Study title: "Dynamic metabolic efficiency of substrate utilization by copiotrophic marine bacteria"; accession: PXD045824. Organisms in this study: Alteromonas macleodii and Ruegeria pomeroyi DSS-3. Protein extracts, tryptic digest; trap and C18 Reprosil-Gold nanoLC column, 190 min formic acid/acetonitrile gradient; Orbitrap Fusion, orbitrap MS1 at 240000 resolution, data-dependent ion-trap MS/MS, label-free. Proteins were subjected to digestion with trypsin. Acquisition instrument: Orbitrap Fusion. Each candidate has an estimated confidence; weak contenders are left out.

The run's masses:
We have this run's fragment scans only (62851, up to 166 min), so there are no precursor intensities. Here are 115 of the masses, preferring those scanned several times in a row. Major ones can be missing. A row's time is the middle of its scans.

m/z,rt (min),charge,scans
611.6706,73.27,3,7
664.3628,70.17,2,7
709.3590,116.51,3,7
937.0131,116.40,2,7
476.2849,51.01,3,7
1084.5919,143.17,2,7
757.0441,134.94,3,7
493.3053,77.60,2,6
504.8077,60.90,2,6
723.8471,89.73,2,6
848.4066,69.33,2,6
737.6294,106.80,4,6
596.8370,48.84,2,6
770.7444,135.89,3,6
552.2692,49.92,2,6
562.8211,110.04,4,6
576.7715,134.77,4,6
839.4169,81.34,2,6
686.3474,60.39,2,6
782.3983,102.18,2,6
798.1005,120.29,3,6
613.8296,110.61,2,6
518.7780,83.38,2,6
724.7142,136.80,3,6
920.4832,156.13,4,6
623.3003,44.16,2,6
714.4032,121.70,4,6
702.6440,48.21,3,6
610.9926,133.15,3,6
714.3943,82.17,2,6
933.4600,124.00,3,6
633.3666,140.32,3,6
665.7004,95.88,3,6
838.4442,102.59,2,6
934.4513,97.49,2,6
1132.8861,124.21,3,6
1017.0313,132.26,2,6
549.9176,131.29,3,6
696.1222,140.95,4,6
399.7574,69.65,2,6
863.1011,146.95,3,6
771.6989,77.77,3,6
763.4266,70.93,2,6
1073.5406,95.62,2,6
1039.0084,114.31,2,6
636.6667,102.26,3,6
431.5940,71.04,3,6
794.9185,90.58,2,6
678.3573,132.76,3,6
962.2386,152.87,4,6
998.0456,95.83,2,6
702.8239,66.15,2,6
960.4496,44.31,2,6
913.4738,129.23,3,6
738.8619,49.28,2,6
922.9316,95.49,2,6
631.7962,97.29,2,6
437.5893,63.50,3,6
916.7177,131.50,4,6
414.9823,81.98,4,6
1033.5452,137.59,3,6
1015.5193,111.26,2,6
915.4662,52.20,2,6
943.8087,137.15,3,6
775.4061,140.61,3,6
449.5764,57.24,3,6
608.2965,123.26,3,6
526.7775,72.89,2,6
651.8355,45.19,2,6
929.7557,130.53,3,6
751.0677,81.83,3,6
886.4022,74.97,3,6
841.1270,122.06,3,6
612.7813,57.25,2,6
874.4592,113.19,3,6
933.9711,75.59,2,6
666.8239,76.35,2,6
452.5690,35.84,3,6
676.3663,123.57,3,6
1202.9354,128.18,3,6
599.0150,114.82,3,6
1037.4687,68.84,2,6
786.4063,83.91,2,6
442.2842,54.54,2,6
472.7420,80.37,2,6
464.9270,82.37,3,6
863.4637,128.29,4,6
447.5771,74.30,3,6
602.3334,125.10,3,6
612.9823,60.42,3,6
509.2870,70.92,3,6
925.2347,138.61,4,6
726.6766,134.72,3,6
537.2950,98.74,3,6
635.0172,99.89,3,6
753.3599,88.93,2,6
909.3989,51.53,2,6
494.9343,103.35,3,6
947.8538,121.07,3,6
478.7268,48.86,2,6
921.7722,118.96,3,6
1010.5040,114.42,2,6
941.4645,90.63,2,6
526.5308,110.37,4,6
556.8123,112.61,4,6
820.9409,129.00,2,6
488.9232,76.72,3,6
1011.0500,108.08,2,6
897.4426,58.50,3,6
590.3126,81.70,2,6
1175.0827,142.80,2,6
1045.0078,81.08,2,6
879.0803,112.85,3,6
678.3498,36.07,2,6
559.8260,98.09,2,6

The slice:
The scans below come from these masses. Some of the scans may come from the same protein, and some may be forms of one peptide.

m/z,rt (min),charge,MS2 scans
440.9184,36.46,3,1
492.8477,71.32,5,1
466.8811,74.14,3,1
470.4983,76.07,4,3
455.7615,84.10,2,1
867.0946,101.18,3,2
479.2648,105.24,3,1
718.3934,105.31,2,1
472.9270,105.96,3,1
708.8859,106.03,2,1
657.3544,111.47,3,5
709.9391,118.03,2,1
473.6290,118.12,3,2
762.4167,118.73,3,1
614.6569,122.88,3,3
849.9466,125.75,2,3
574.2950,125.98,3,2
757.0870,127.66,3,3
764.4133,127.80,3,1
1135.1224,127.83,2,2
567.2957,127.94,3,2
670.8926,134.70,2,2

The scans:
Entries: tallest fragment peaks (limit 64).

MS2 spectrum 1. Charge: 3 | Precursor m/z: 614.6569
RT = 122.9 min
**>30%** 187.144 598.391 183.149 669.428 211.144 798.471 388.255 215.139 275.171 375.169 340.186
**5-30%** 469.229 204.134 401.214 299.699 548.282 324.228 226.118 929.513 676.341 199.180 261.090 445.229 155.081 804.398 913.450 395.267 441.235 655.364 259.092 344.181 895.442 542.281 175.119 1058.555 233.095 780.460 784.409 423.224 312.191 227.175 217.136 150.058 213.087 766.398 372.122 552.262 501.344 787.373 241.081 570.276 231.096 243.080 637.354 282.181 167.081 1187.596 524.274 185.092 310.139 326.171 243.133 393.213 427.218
Identified fragments: 183.149 = int(PL-CO) | 187.144 = a2 | 199.180 = int(IL-CO) | 204.134 = y2 | 211.144 = int(PL) | 213.087 = int(ET-H2O) | 215.139 = b2 | 227.175 = int(IL) | 231.096 = int(ET) | 233.095 = int(EM-CO) | 241.081 = int(EE-H2O) | 243.080 = int(EM-H2O) | 243.133 = int(IE) | 259.092 = int(EE) | 261.090 = int(EM) | 275.171 = y3 | 282.181 = int(API) | 299.699 = y6^2 | 312.191 = int(TPL) | 324.228 = int(PIL) | 326.171 = b3-H2O | 340.186 = int(PLE) | 344.181 = b3 | 388.255 = y4 | 395.267 = int(APIL) | 427.218 = b4-H2O | 441.235 = int(IETP) | 445.229 = b4 | 469.229 = int(PLEE) | 501.344 = y5 | 524.274 = b5-H2O | 542.281 = b5 | 598.391 = y6 | 637.354 = b6-H2O | 655.364 = b6 | 669.428 = y7 | 766.398 = b7-H2O | 780.460 = y8-H2O | 784.409 = b7 | 798.471 = y8 | 895.442 = b8-H2O | 913.450 = b8 | 929.513 = y9 | 1058.555 = y10 | 1187.596 = y11
Best candidate: TIETPLEEMEAPILAGK (prob. 99%)
Protein: Uracil phosphoribosyltransferase (upp, Q5LPC2)

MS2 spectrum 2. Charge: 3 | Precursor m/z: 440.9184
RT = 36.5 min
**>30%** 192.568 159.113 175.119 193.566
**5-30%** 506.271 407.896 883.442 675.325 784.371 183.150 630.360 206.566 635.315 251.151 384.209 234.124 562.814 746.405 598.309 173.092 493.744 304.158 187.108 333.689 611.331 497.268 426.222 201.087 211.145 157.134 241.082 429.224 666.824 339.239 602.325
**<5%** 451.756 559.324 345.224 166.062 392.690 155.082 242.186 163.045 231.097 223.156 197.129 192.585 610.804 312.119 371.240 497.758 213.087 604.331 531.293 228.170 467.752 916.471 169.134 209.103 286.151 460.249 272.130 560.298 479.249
Identified fragments: 169.134 = a2 | 175.119 = y1 | 197.129 = b2 | 211.145 = b4-NH3^2 | 339.239 = int(PLK) | 392.690 = y7^2 | 407.896 = y11^3 | 426.222 = y3 | 479.249 = y4-H2O | 497.758 = y9-NH3^2 | 506.271 = y9^2 | 562.814 = y10^2 | 598.309 = y5 | 784.371 = y7 | 883.442 = y8
Best candidate: VPLKVGETAHNR (prob. 99%)
Protein: GTP cyclohydrolase-2 (ribBA, Q5LMY5)

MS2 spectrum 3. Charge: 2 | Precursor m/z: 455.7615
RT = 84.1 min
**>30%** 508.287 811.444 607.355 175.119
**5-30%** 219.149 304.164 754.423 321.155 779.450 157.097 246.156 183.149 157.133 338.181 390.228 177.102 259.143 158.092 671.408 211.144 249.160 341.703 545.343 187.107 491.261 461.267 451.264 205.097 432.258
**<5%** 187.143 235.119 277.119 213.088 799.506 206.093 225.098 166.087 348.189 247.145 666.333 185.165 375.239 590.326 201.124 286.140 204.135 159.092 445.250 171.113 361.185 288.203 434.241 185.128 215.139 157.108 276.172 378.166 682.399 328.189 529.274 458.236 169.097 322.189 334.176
Identified fragments: 157.097 = b2 | 157.108 = y1-H2O | 158.092 = y1-NH3 | 171.113 = int(GL) | 175.119 = y1 | 177.102 = int(GF-CO) | 205.097 = int(GF) | 219.149 = int(FV-CO) | 247.145 = int(FV) | 276.172 = a3 | 304.164 = b3 | 321.155 = y2-NH3 | 334.176 = int(GLY) | 338.181 = y2 | 361.185 = int(GFVG) | 434.241 = y3-NH3 | 451.264 = y3 | 491.261 = y4-NH3 | 508.287 = y4 | 590.326 = y5-NH3 | 607.355 = y5 | 754.423 = y6 | 811.444 = y7
Best candidate: VGFVGLYR (prob. 99%)
Protein: Uracil phosphoribosyltransferase (upp, Q5LPC2)

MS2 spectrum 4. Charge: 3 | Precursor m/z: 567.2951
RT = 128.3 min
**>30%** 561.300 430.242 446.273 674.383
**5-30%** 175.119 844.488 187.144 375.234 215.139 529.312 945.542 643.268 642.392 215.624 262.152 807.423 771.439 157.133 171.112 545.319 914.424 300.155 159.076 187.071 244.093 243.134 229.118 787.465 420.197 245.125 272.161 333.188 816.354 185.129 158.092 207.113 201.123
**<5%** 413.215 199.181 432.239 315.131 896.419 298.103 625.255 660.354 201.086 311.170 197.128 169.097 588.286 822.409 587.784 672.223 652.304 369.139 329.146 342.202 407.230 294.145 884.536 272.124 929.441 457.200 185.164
Identified fragments: 158.092 = y1-NH3 | 159.076 = int(SA) | 175.119 = y1 | 197.128 = int(VP) | 201.123 = int(LD-CO) | 207.113 = y4-NH3^2 | 215.139 = int(LE-CO) | 215.624 = y4^2 | 229.118 = int(LD) | 243.134 = int(LE) | 244.093 = b3 | 272.124 = int(DGV) | 333.188 = y3 | 342.202 = int(VLE) | 413.215 = y4-NH3 | 430.242 = y4 | 529.312 = y5 | 561.300 = p-H2O^3 | 642.392 = y6 | 771.439 = y7 | 816.354 = b9 | 929.441 = b10
Best candidate: AGN[+0.9840]GMLDGVLELVPSAR (prob. 95%)
Protein: Uracil phosphoribosyltransferase (upp, Q5LPC2)

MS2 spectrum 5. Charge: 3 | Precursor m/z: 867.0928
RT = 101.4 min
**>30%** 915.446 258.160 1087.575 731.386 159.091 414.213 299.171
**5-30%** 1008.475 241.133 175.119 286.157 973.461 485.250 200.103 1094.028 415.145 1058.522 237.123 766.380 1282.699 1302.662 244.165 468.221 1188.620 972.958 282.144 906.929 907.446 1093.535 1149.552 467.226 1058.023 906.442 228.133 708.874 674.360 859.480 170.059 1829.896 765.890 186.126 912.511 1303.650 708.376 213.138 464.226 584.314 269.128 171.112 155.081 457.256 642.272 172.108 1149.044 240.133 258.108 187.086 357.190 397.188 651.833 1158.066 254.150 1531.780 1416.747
Identified fragments: 155.081 = int(GP) | 159.091 = immonium W | 171.112 = int(AV) | 172.108 = int(QA-CO) | 175.119 = y1 | 200.103 = int(QA) | 228.133 = int(VQ) | 258.160 = a2 | 286.157 = b2 | 299.171 = int(VQA) | 357.190 = y7-H2O^2 | 397.188 = b3-NH3 | 414.213 = b3 | 415.145 = int(DPSD) | 457.256 = a4 | 464.226 = y4 | 468.221 = b4-NH3 | 485.250 = b4 | 584.314 = b5 | 642.272 = int(PSDDLN) | 651.833 = y12^2 | 674.360 = y6 | 708.376 = y13^2 | 708.874 = y13^2 13C | 731.386 = y7 | 765.890 = y14^2 | 859.480 = y8 | 906.442 = y17-H2O^2 | 906.929 = y17-NH3^2 | 915.446 = y17^2 | 972.958 = y18^2 | 973.461 = y18^2 13C | 1008.475 = y19^2 | 1087.575 = y10 | 1093.535 = y21^2 | 1094.028 = y21^2 13C | 1149.044 = y22-NH3^2 | 1149.552 = y22-NH3^2 13C | 1188.620 = y11 | 1302.662 = y12 | 1829.896 = y17
Best candidate: WVQAVADPSDDLNTPMKGPLGTMR (prob. 99%)
Protein: GTP cyclohydrolase-2 (ribBA, Q5LMY5)

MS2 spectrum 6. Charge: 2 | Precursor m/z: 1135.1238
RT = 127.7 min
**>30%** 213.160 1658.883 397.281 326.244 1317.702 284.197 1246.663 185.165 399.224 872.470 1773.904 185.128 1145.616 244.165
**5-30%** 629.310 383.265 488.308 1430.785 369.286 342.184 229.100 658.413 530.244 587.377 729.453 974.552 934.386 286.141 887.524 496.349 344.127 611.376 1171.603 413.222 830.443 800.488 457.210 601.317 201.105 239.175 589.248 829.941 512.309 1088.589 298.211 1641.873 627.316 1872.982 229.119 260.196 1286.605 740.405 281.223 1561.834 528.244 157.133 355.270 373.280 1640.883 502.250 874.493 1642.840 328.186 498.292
Identified fragments: 157.133 = int(IA-CO) | 185.128 = int(IA) | 185.165 = a2 | 201.105 = int(PM-CO) | 213.160 = b2 | 229.100 = int(PM) | 229.119 = int(DL) | 260.196 = y2 | 284.197 = int(VIA) | 286.141 = int(AVD) | 326.244 = b3 | 328.186 = int(VDL) | 342.184 = int(PML) | 344.127 = int(DPM) | 355.270 = y3-H2O | 369.286 = a4 | 373.280 = y3 | 383.265 = int(VIAV) | 397.281 = b4 | 399.224 = int(IAVD) | 413.222 = int(PMLA) | 457.210 = int(DPML) | 488.308 = y4 | 496.349 = b5 | 587.377 = y5 | 611.376 = b6 | 658.413 = y6 | 729.453 = y7 | 800.488 = y8 | 829.941 = y17^2 | 830.443 = y17^2 13C | 887.524 = y9 | 974.552 = y10 | 1088.589 = y11 | 1145.616 = y12 | 1246.663 = y13 | 1317.702 = y14 | 1430.785 = y15 | 1561.834 = y16 | 1658.883 = y17 | 1773.904 = y18 | 1872.982 = y19
Best candidate: LVIAVDPMLATGNSSAAAVDLLK (prob. 99%)
Protein: Uracil phosphoribosyltransferase (upp, Q5LPC2)

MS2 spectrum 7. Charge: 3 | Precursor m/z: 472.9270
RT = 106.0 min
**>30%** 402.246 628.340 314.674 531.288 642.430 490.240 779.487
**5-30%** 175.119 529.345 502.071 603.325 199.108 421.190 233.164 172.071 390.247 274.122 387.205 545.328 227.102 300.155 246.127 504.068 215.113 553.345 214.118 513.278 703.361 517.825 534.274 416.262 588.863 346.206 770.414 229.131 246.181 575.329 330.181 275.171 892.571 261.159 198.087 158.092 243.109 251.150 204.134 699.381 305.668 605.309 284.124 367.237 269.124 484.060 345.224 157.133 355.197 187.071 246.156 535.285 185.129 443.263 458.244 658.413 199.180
Identified fragments: 157.133 = int(LA-CO) | 158.092 = y1-NH3 | 175.119 = y1 | 185.129 = int(LA) | 187.071 = int(EG) | 199.108 = int(PE-CO) | 227.102 = int(PE) | 229.131 = y2-NH3 | 233.164 = a2 | 246.127 = int(LC[+57.0215]-CO) | 246.156 = y2 | 261.159 = b2 | 274.122 = int(LC[+57.0215]) | 284.124 = int(PEG) | 305.668 = y6-H2O^2 | 314.674 = y6^2 | 345.224 = y3 | 387.205 = int(LC[+57.0215]L) | 402.246 = y4 | 421.190 = b3 | 458.244 = int(C[+57.0215]LLA) | 513.278 = y5-H2O | 531.288 = y5 | 534.274 = b4 | 628.340 = y6 | 699.381 = y7 | 770.414 = y8
Best candidate: FLC[+57.0215]LLAAPEGVAR (prob. 99%)
Protein: Uracil phosphoribosyltransferase (upp, Q5LPC2)
Probably mixed in: GGGAAAAALHLIALGR, 3+, precursor 473.61. Ions: 172.071 = b3 | 243.109 = b4 | 416.262 = y4 | 529.345 = y5 | 642.430 = y6 | 779.487 = y7 | 892.571 = y8

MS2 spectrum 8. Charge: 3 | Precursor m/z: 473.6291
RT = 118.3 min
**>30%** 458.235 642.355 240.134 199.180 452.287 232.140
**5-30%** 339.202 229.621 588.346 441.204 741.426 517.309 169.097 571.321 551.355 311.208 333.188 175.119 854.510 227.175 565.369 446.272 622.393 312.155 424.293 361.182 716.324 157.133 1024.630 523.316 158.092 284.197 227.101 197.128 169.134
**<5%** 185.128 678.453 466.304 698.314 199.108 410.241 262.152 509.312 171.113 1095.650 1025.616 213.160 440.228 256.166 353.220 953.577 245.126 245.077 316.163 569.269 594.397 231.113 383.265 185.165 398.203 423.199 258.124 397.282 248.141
Identified fragments: 157.133 = int(AL-CO) | 158.092 = y1-NH3 | 169.097 = int(PA) | 171.113 = int(AV) | 175.119 = y1 | 185.128 = int(AL) | 185.165 = int(VL-CO) | 199.108 = int(PE-CO) | 199.180 = a2 | 213.160 = int(VL) | 227.101 = int(PE) | 227.175 = b2 | 229.621 = y4^2 | 232.140 = y2 | 240.134 = int(PAA) | 284.197 = int(AVL) | 339.202 = int(PAAV) | 353.220 = int(LPAA) | 361.182 = y3 | 383.265 = int(AVLV) | 397.282 = int(LVAL) | 440.228 = y4-H2O | 441.204 = y4-NH3 | 452.287 = int(PAAVL) | 458.235 = y4 | 466.304 = b5 | 551.355 = int(PAAVLV) | 565.369 = b6 | 571.321 = y5 | 588.346 = y12-NH3^2 | 642.355 = y6 | 678.453 = b7 | 741.426 = y7 | 854.510 = y8 | 953.577 = y9 | 1095.650 = y11
Best candidate: LLPAAVLVALPEGR (prob. 99%)
Protein: GTP cyclohydrolase-2 (ribBA, Q5LMY5)
Probably mixed in: QFPVDEIAALASR, 3+, precursor 472.92. Ions: 262.152 = y2 | 333.188 = y3 | 446.272 = y4 | 517.309 = y5 | 716.324 = b6

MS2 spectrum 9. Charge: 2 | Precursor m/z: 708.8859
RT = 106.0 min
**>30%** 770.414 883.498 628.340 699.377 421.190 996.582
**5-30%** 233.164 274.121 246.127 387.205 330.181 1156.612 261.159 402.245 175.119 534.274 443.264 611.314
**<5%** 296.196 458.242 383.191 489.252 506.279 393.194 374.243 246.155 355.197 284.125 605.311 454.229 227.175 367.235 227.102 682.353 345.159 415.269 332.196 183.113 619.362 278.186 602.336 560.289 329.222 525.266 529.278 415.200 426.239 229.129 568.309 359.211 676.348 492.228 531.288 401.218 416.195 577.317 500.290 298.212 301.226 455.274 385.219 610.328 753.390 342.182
Same neutral mass as scan 7, in a different charge state and at about the same time. Shared peaks include that scan's b4, y1, y2, y4, y5, y6, y7 and y8.
Identified fragments: 175.119 = y1 | 227.102 = int(PE) | 227.175 = int(LL) | 229.129 = y2-NH3 | 233.164 = a2 | 246.127 = int(LC[+57.0215]-CO) | 246.155 = y2 | 261.159 = b2 | 274.121 = int(LC[+57.0215]) | 284.125 = int(PEG) | 298.212 = int(LLA) | 383.191 = int(PEGV) | 385.219 = y4-NH3 | 387.205 = int(LC[+57.0215]L) | 393.194 = a3 | 402.245 = y4 | 421.190 = b3 | 454.229 = int(PEGVA) | 458.242 = int(C[+57.0215]LLA) | 500.290 = int(LC[+57.0215]LL) | 506.279 = a4 | 531.288 = y5 | 534.274 = b4 | 610.328 = y6-H2O | 611.314 = y6-NH3 | 628.340 = y6 | 682.353 = y7-NH3 | 699.377 = y7 | 753.390 = y8-NH3 | 770.414 = y8 | 883.498 = y9 | 996.582 = y10 | 1156.612 = y11
Best candidate: FLC[+57.0215]LLAAPEGVAR (prob. 99%)
Protein: Uracil phosphoribosyltransferase (upp, Q5LPC2)

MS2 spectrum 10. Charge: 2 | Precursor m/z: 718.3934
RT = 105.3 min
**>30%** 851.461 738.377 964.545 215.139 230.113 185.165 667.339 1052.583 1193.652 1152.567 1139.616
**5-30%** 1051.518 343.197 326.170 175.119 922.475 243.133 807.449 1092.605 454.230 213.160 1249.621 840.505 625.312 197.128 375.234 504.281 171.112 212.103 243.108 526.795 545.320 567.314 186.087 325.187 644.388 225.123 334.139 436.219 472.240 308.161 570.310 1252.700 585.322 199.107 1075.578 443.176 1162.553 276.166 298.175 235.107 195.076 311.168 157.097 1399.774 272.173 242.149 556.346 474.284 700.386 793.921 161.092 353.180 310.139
Identified fragments: 175.119 = y1 | 212.103 = int(TQ-H2O) | 215.139 = a2 | 225.123 = b2-H2O | 230.113 = int(TQ) | 235.107 = int(AY) | 242.149 = int(QL) | 243.133 = b2 | 276.166 = y2 | 325.187 = int(ITQ-H2O) | 326.170 = b3-H2O | 343.197 = int(ITQ) | 375.234 = y3 | 454.230 = b4-H2O | 472.240 = b4 | 504.281 = y4 | 567.314 = b5-H2O | 585.322 = b5 | 667.339 = y5 | 738.377 = y6 | 851.461 = y7 | 964.545 = y8 | 1075.578 = y9-NH3 | 1092.605 = y9 | 1193.652 = y10
Best candidate: EITQLLAYEVTR (prob. 99%)
Protein: Uracil phosphoribosyltransferase (upp, Q5LPC2)
Probably mixed in: TSPTEDYVAWLR, 2+, precursor 719.35. Ions: 474.284 = y3 | 545.320 = y4 | 644.388 = y5 | 807.449 = y6 | 922.475 = y7 | 1051.518 = y8 | 1152.567 = y9 | 1249.621 = y10

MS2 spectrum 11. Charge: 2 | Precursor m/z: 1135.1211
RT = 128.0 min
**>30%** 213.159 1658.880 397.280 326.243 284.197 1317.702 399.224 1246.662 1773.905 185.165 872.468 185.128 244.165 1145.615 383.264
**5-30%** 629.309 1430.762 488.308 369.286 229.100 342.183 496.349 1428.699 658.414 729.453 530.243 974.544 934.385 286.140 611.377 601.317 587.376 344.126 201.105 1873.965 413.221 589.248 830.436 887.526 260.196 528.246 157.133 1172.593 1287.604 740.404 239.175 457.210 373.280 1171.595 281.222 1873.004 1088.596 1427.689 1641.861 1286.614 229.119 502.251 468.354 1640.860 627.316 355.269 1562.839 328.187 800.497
The same precursor as scan 6 and at about the same time. Recurring here: scan 6's y9, y10, y11, y12, y13, y14, y17 and y18.
Identified fragments: 157.133 = int(IA-CO) | 185.128 = int(IA) | 185.165 = a2 | 201.105 = int(PM-CO) | 213.159 = b2 | 229.100 = int(PM) | 229.119 = int(DL) | 260.196 = y2 | 284.197 = int(VIA) | 286.140 = int(AVD) | 326.243 = b3 | 328.187 = int(VDL) | 342.183 = int(PML) | 344.126 = int(DPM) | 355.269 = y3-H2O | 369.286 = a4 | 373.280 = y3 | 383.264 = int(VIAV) | 397.280 = b4 | 399.224 = int(IAVD) | 413.221 = int(PMLA) | 457.210 = int(DPML) | 468.354 = a5 | 488.308 = y4 | 496.349 = b5 | 587.376 = y5 | 611.377 = b6 | 658.414 = y6 | 729.453 = y7 | 887.526 = y9 | 974.544 = y10 | 1088.596 = y11 | 1145.615 = y12 | 1246.662 = y13 | 1317.702 = y14 | 1640.860 = y17-H2O | 1641.861 = y17-NH3 | 1658.880 = y17 | 1773.905 = y18
Best candidate: LVIAVDPMLATGNSSAAAVDLLK (prob. 99%)
Protein: Uracil phosphoribosyltransferase (upp, Q5LPC2)

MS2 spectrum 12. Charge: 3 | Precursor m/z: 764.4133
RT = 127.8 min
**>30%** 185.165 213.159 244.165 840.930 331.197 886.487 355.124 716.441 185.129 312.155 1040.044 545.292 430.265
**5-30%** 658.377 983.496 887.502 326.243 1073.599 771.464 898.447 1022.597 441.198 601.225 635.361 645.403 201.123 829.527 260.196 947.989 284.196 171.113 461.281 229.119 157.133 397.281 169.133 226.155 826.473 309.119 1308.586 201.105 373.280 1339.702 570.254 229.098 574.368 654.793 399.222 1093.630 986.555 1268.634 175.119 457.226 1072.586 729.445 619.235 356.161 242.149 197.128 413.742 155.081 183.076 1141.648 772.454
Identified fragments: nothing assigned
Best candidate: no reliable match

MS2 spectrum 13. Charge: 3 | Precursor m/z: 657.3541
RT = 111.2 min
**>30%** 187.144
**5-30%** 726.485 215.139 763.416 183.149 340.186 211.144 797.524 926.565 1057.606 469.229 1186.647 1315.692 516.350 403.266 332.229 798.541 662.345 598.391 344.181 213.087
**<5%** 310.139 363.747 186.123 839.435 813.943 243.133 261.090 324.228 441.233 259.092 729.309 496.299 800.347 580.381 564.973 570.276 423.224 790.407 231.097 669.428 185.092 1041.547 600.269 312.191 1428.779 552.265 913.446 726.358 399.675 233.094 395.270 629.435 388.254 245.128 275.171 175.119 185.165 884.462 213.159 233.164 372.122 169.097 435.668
Against scan 1, this peptide measures about 128.09 Da heavier. Recurring here: scan 1's b2, b3 and b8. Shifted by that mass: scan 1's y2 to 332.229 (y3 here), y3 to 403.266 (y4 here), y4 to 516.350 (y5 here), y5 to 629.435 (y6 here), y6 to 726.485 (y7 here).
Identified fragments: 169.097 = int(AP) | 183.149 = int(PL-CO) | 186.123 = int(GK) | 187.144 = a2 | 211.144 = int(PL) | 213.087 = int(ET-H2O) | 215.139 = b2 | 231.097 = int(ET) | 233.094 = int(EM-CO) | 243.133 = int(IE) | 259.092 = int(EE) | 261.090 = int(EM) | 312.191 = int(TPL) | 324.228 = int(PIL) | 332.229 = y3 | 340.186 = int(PLE) | 344.181 = b3 | 363.747 = y7^2 | 403.266 = y4 | 441.233 = int(IETP) | 469.229 = int(PLEE) | 516.350 = y5 | 580.381 = int(PILAGK) | 600.269 = int(PLEEM) | 629.435 = y6 | 726.485 = y7 | 729.309 = int(PLEEME) | 763.416 = y14^2 | 797.524 = y8 | 813.943 = y15^2 | 913.446 = b8 | 926.565 = y9 | 1057.606 = y10 | 1186.647 = y11 | 1315.692 = y12 | 1428.779 = y13
Best candidate: TIETPLEEMEAPILAGKK (prob. 99%)
Protein: Uracil phosphoribosyltransferase (upp, Q5LPC2)

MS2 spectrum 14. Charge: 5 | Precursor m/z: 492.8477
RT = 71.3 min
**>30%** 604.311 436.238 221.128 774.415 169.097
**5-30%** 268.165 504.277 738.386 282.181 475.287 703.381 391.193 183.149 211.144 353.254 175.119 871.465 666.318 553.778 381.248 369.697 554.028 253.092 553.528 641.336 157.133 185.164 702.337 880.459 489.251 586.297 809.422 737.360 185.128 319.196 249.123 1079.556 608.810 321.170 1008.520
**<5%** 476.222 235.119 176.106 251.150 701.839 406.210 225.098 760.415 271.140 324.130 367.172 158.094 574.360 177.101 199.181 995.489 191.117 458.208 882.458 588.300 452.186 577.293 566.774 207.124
Identified fragments: 158.094 = y1-NH3 | 175.119 = y1 | 221.128 = a2 | 249.123 = b2 | 271.140 = int(AQA) | 321.170 = y5^2 | 324.130 = int(ADH) | 369.697 = y6^2 | 391.193 = b4 | 406.210 = y11^3 | 452.186 = int(DHAQ) | 504.277 = y4 | 608.810 = y11^2 | 641.336 = y5 | 666.318 = y12^2 | 738.386 = y6 | 809.422 = y7 | 880.459 = y8 | 1008.520 = y9 | 1079.556 = y10
Best candidate: TFAADHGLTTIDHAQAAPHLSER via the M+1 peak (prob. 99%)
Protein: GTP cyclohydrolase-2 (ribBA, Q5LMY5)

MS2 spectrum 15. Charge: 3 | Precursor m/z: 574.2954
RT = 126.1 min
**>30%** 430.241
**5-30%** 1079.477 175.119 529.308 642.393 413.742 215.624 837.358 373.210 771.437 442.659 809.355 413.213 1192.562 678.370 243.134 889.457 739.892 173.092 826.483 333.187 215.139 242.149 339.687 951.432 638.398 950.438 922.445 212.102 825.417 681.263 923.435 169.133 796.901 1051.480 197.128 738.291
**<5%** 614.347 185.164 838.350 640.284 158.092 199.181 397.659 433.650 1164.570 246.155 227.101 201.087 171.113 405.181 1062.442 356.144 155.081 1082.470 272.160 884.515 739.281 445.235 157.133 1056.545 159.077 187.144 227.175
Relative to scan 4, this peptide measures about 21.00 Da heavier. Shared peaks include that scan's y1, y3, y4, y4^2, y5, y6 and y7. Shifted by that mass: scan 4's b9 to 837.358, b10 to 950.438.
Identified fragments: 158.092 = y1-NH3 | 159.077 = int(SA) | 169.133 = int(VP-CO) | 175.119 = y1 | 197.128 = int(VP) | 215.139 = int(LE-CO) | 215.624 = y4^2 | 243.134 = int(LE) | 246.155 = y2 | 333.187 = y3 | 413.213 = y4-NH3 | 430.241 = y4 | 529.308 = y5 | 642.393 = y6 | 681.263 = b7 | 738.291 = b8 | 739.892 = y14^2 | 771.437 = y7 | 796.901 = y15^2 | 809.355 = a9 | 825.417 = y16^2 | 837.358 = b9 | 884.515 = y8 | 922.445 = a10 | 950.438 = b10 | 951.432 = b10 13C | 1051.480 = a11 | 1062.442 = b11-NH3 | 1079.477 = b11 | 1164.570 = a12 | 1192.562 = b12
Best candidate: AGNGMLDGVLELVPSAR with a sodium ion in place of a proton (+21.982 Da); the site is not settled (prob. 90%)
Protein: Uracil phosphoribosyltransferase (upp, Q5LPC2)

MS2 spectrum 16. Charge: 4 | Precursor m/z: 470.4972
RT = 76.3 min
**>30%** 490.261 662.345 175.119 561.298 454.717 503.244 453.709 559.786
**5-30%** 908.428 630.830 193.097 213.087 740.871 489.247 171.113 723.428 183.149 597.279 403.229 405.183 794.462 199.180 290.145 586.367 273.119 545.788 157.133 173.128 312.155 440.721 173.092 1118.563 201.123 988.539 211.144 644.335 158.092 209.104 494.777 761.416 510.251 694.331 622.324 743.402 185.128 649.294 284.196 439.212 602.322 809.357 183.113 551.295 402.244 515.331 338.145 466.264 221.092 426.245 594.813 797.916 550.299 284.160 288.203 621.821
Identified fragments: 158.092 = y1-NH3 | 173.092 = int(TA) | 173.128 = int(VT-CO) | 175.119 = y1 | 183.113 = int(VT-H2O) | 183.149 = int(PI-CO) | 201.123 = int(VT) | 209.104 = int(AH) | 211.144 = int(PI) | 213.087 = int(PD) | 273.119 = y2-NH3 | 290.145 = y2 | 312.155 = int(PDV) | 338.145 = int(EAH) | 403.229 = y3 | 405.183 = b7^2 | 454.717 = b8^2 | 490.261 = y4 | 503.244 = b9^2 | 559.786 = b10^2 | 561.298 = y5 | 597.279 = b5 | 644.335 = y6-H2O | 662.345 = y6 | 694.331 = b6 | 743.402 = y7-H2O | 761.416 = y7 | 809.357 = b7 | 908.428 = b8 | 1118.563 = b10
Best candidate: MKEAHPDVPIVTASLDR (prob. 99%)
Protein: Uracil phosphoribosyltransferase (upp, Q5LPC2)
Probably mixed in: VAILGYGSQGHAHALNLR, 4+, precursor 470.01. Ions: 171.113 = b2 | 284.196 = b3 | 288.203 = y2 | 402.244 = y3 | 515.331 = y4 | 586.367 = y5 | 723.428 = y6 | 794.462 = y7 | 988.539 = y9

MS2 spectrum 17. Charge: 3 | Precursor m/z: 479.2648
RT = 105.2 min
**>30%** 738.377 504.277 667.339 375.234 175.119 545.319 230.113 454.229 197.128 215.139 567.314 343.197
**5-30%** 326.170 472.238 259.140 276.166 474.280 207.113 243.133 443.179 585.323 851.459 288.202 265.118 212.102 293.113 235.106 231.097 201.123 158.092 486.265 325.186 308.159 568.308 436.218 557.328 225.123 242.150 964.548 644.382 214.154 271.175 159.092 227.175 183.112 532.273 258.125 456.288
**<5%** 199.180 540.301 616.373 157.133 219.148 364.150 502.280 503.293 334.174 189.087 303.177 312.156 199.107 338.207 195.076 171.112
Same neutral mass as scan 10, in a different charge state and at about the same time. The peaks in common include scan 10's y1, y2, y3, y4, y5, y6, y7 and y8.
Identified fragments: 158.092 = y1-NH3 | 175.119 = y1 | 183.112 = int(VT-H2O) | 199.180 = int(LL-CO) | 201.123 = int(VT) | 207.113 = int(AY-CO) | 212.102 = int(TQ-H2O) | 214.154 = int(QL-CO) | 215.139 = a2 | 225.123 = b2-H2O | 227.175 = int(LL) | 230.113 = int(TQ) | 235.106 = int(AY) | 242.150 = int(QL) | 243.133 = b2 | 259.140 = y2-NH3 | 265.118 = int(YE-CO) | 276.166 = y2 | 293.113 = int(YE) | 325.186 = int(ITQ-H2O) | 326.170 = b3-H2O | 334.174 = y5^2 | 343.197 = int(ITQ) | 364.150 = int(AYE) | 375.234 = y3 | 454.229 = b4-H2O | 472.238 = b4 | 486.265 = y4-H2O | 504.277 = y4 | 557.328 = a5 | 567.314 = b5-H2O | 585.323 = b5 | 667.339 = y5 | 738.377 = y6 | 851.459 = y7 | 964.548 = y8
Best candidate: EITQLLAYEVTR (prob. 99%)
Protein: Uracil phosphoribosyltransferase (upp, Q5LPC2)

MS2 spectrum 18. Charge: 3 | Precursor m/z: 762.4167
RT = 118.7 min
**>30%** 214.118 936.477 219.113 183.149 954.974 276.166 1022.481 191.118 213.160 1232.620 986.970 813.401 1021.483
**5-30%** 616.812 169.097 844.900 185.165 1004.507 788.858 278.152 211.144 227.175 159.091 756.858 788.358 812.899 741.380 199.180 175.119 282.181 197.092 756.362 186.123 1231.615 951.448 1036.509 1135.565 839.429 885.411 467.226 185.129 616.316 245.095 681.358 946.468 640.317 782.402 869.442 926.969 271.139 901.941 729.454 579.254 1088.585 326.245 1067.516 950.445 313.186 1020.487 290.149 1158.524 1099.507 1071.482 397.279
Compared with scan 6, the neutral mass is about 16.00 Da heavier. Shared peaks include that scan's b2, b3, b4, y7 and y11.
Identified fragments: 185.165 = a2 | 213.160 = b2 | 326.245 = b3 | 397.279 = b4 | 729.454 = y7 | 936.477 = y19-NH3^2 | 1088.585 = y11
Best candidate: LVIAVDPM[+15.9949]LATGNSSAAAVDLLK (prob. 60%)
Protein: Uracil phosphoribosyltransferase (upp, Q5LPC2), if the peptide is right

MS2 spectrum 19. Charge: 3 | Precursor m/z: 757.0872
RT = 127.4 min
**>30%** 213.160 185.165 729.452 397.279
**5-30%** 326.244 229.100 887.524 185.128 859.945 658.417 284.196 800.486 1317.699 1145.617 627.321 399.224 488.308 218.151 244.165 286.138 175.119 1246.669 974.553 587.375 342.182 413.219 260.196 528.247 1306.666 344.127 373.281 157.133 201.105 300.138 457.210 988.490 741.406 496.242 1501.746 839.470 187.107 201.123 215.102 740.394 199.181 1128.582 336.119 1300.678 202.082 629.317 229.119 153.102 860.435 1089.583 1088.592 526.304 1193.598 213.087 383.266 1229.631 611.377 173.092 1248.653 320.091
The same neutral mass as scan 6, in a different charge state and at about the same time. Shared peaks include scan 6's y7, y8, y9, y10, y11, y12, y13 and y14.
Identified fragments: 157.133 = int(IA-CO) | 173.092 = int(AT) | 185.128 = int(IA) | 185.165 = a2 | 187.107 = int(VD-CO) | 201.105 = int(PM-CO) | 201.123 = int(DL-CO) | 202.082 = int(NS) | 213.087 = int(DP) | 213.160 = b2 | 215.102 = int(VD) | 229.100 = int(PM) | 229.119 = int(DL) | 260.196 = y2 | 284.196 = int(VIA) | 286.138 = int(AVD) | 326.244 = b3 | 342.182 = int(PML) | 344.127 = int(DPM) | 373.281 = y3 | 383.266 = int(VIAV) | 397.279 = b4 | 399.224 = int(IAVD) | 413.219 = int(PMLA) | 457.210 = int(DPML) | 488.308 = y4 | 587.375 = y5 | 611.377 = b6 | 658.417 = y6 | 729.452 = y7 | 800.486 = y8 | 839.470 = b8 | 887.524 = y9 | 974.553 = y10 | 1088.592 = y11 | 1128.582 = y12-NH3 | 1145.617 = y12 | 1229.631 = y13-NH3 | 1246.669 = y13 | 1300.678 = y14-NH3 | 1317.699 = y14
Best candidate: LVIAVDPMLATGNSSAAAVDLLK (prob. 99%)
Protein: Uracil phosphoribosyltransferase (upp, Q5LPC2)

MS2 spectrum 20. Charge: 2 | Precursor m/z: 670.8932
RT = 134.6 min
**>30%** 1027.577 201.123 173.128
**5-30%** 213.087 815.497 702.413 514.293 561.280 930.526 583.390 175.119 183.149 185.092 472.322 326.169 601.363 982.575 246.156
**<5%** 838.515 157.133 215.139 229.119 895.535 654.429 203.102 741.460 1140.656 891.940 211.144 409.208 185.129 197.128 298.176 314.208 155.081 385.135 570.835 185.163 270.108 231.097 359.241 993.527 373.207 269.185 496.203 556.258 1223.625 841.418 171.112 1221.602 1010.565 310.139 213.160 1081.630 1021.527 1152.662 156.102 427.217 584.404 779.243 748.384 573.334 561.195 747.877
Identified fragments: 157.133 = int(LA-CO) | 173.128 = a2 | 175.119 = y1 | 183.149 = int(IP-CO) | 185.092 = int(PD-CO) | 185.129 = int(LA) | 197.128 = int(IT-H2O) | 201.123 = b2 | 203.102 = int(TE-CO) | 211.144 = int(IP) | 213.087 = int(PD) | 215.139 = int(IT) | 229.119 = int(DI) | 231.097 = int(TE) | 246.156 = y2 | 314.208 = b3 | 326.169 = int(IPD) | 359.241 = y3 | 427.217 = int(PDIT) | 472.322 = y4 | 514.293 = y9^2 | 556.258 = int(PDITE) | 570.835 = y10^2 | 601.363 = y5 | 702.413 = y6 | 815.497 = y7 | 930.526 = y8 | 1027.577 = y9 | 1140.656 = y10
Best candidate: SLIPDITELLAR (prob. 99%)
Protein: GTP cyclohydrolase-2 (ribBA, Q5LMY5)

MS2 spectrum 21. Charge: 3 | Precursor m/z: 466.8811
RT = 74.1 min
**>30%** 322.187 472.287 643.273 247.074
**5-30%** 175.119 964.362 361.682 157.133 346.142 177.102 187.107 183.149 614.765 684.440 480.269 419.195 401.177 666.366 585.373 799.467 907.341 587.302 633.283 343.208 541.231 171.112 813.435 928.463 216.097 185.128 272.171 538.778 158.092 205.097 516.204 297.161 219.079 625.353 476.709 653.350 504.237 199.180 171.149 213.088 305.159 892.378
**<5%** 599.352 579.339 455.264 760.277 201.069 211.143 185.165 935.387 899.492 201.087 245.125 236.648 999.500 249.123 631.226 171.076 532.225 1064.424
Identified fragments: 158.092 = y1-NH3 | 171.112 = b2 | 175.119 = y1 | 297.161 = y4^2 | 305.159 = y2-NH3 | 322.187 = y2 | 361.682 = y5^2 | 401.177 = int(DER) | 419.195 = y6^2 | 476.709 = y7^2 | 516.204 = int(DDER) | 532.225 = y8-H2O^2 | 541.231 = y8^2 | 614.765 = y9^2 | 643.273 = y10^2 | 935.387 = y7-NH3 | 1064.424 = y8-NH3
Best candidate: LGFEDDERDFR (prob. 99%)
Protein: GTP cyclohydrolase-2 (ribBA, Q5LMY5)
Probably mixed in: ALSGAADFSVHAPR, 3+, precursor 466.91. Ions: 185.128 = b2 | 272.171 = y2 | 343.208 = y3 | 480.269 = y4 | 579.339 = y5 | 666.366 = y6 | 813.435 = y7 | 928.463 = y8 | 999.500 = y9

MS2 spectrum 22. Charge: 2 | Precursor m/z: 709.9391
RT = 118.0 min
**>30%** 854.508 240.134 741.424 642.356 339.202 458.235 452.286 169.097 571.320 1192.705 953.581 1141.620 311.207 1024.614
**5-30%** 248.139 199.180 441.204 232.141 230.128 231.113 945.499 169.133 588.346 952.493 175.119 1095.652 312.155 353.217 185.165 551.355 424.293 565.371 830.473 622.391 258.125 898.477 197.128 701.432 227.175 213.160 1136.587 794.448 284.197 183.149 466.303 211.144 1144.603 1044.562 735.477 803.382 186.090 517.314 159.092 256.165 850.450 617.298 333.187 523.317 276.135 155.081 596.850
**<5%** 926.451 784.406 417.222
The same neutral mass as scan 8, in a different charge state and at about the same time. Shared peaks include that scan's y2, y4, y5, y6, y7, y8, y9 and y11.
Identified fragments: 169.097 = int(PA) | 175.119 = y1 | 183.149 = int(LP-CO) | 185.165 = int(VL-CO) | 199.180 = a2 | 211.144 = int(LP) | 213.160 = int(VL) | 227.175 = b2 | 232.141 = y2 | 240.134 = int(PAA) | 284.197 = int(AVL) | 339.202 = int(PAAV) | 353.217 = int(LPAA) | 452.286 = int(PAAVL) | 458.235 = y4 | 466.303 = b5 | 551.355 = int(PAAVLV) | 565.371 = b6 | 571.320 = y5 | 588.346 = y12-NH3^2 | 596.850 = y12^2 | 642.356 = y6 | 701.432 = p-NH3^2 | 741.424 = y7 | 854.508 = y8 | 953.581 = y9 | 1024.614 = y10 | 1095.652 = y11 | 1192.705 = y12
Best candidate: LLPAAVLVALPEGR (prob. 99%)
Protein: GTP cyclohydrolase-2 (ribBA, Q5LMY5)
Probably mixed in: QFPVDEIAALASR, 2+, precursor 708.88. Ions: 276.135 = b2 | 333.187 = y3 | 830.473 = y8 | 945.499 = y9 | 1044.562 = y10 | 1141.620 = y11

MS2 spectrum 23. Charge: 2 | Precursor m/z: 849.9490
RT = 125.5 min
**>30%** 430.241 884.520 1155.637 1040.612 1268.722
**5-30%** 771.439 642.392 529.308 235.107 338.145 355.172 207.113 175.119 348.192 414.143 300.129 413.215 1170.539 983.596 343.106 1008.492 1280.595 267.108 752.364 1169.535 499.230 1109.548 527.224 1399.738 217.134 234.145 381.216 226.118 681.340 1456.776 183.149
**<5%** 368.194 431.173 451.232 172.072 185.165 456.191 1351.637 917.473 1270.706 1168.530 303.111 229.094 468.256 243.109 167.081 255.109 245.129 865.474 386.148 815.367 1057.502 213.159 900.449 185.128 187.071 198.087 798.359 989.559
Compared with scan 4, this peptide measures about 0.98 Da lighter. Recurring here: scan 4's y1, y4, y5, y6 and y7. Moved by the same mass: scan 4's b3 to 243.109, b9 to 815.367.
Identified fragments: 172.072 = int(GN) | 175.119 = y1 | 185.165 = int(VL-CO) | 213.159 = int(VL) | 229.094 = int(GNG) | 243.109 = b3 | 300.129 = b4 | 303.111 = int(NGM) | 413.215 = y4-NH3 | 414.143 = b5-NH3 | 430.241 = y4 | 431.173 = b5 | 527.224 = b6-NH3 | 529.308 = y5 | 642.392 = y6 | 771.439 = y7 | 815.367 = b9 | 884.520 = y8 | 983.596 = y9 | 1040.612 = y10 | 1057.502 = b11 | 1155.637 = y11 | 1268.722 = y12 | 1456.776 = y14
Best candidate: AGNGMLDGVLELVPSAR (prob. 99%)
Protein: Uracil phosphoribosyltransferase (upp, Q5LPC2)

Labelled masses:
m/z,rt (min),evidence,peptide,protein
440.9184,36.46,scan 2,VPLKVGETAHNR,ribBA
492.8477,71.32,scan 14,TFAADHGLTTIDHAQAAPHLSER via the M+1 peak,ribBA
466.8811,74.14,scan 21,LGFEDDERDFR,ribBA
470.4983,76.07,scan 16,MKEAHPDVPIVTASLDR,upp
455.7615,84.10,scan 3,VGFVGLYR,upp
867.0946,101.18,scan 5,WVQAVADPSDDLNTPMKGPLGTMR,ribBA
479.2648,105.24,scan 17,EITQLLAYEVTR,upp
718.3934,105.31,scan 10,EITQLLAYEVTR,upp
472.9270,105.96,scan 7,FLC[+57.0215]LLAAPEGVAR,upp
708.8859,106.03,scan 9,FLC[+57.0215]LLAAPEGVAR,upp
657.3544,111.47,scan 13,TIETPLEEMEAPILAGKK,upp
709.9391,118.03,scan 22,LLPAAVLVALPEGR,ribBA
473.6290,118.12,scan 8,LLPAAVLVALPEGR,ribBA
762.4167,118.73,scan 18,LVIAVDPM[+15.9949]LATGNSSAAAVDLLK (uncertain),"upp, if the peptide is right"
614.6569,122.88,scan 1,TIETPLEEMEAPILAGK,upp
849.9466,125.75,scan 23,AGNGMLDGVLELVPSAR,upp
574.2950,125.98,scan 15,AGNGMLDGVLELVPSAR + a sodium ion in place of a proton (+21.982 Da) (site open),upp
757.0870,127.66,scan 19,LVIAVDPMLATGNSSAAAVDLLK,upp
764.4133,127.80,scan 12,unknown,-
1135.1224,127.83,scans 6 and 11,LVIAVDPMLATGNSSAAAVDLLK,upp
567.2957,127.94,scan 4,AGN[+0.9840]GMLDGVLELVPSAR,upp
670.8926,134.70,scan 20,SLIPDITELLAR,ribBA

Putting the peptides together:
- Scans 1, 3, 4, 6, 7, 9, 10, 11, 13, 15, 16, 17, 19 and 23: 8 peptides of Uracil phosphoribosyltransferase (upp, Q5LPC2). These scans cover residues 36-47, 55-72, 81-105, 127-149 and 158-187 of its 210 residues. Scan 18 may belong here too.
- Scans 2, 5, 8, 14, 20, 21 and 22: 6 peptides of GTP cyclohydrolase-2 (ribBA, Q5LMY5). These scans cover residues 2-13, 90-113, 132-168, 290-300 and 338-349 of its 363 residues.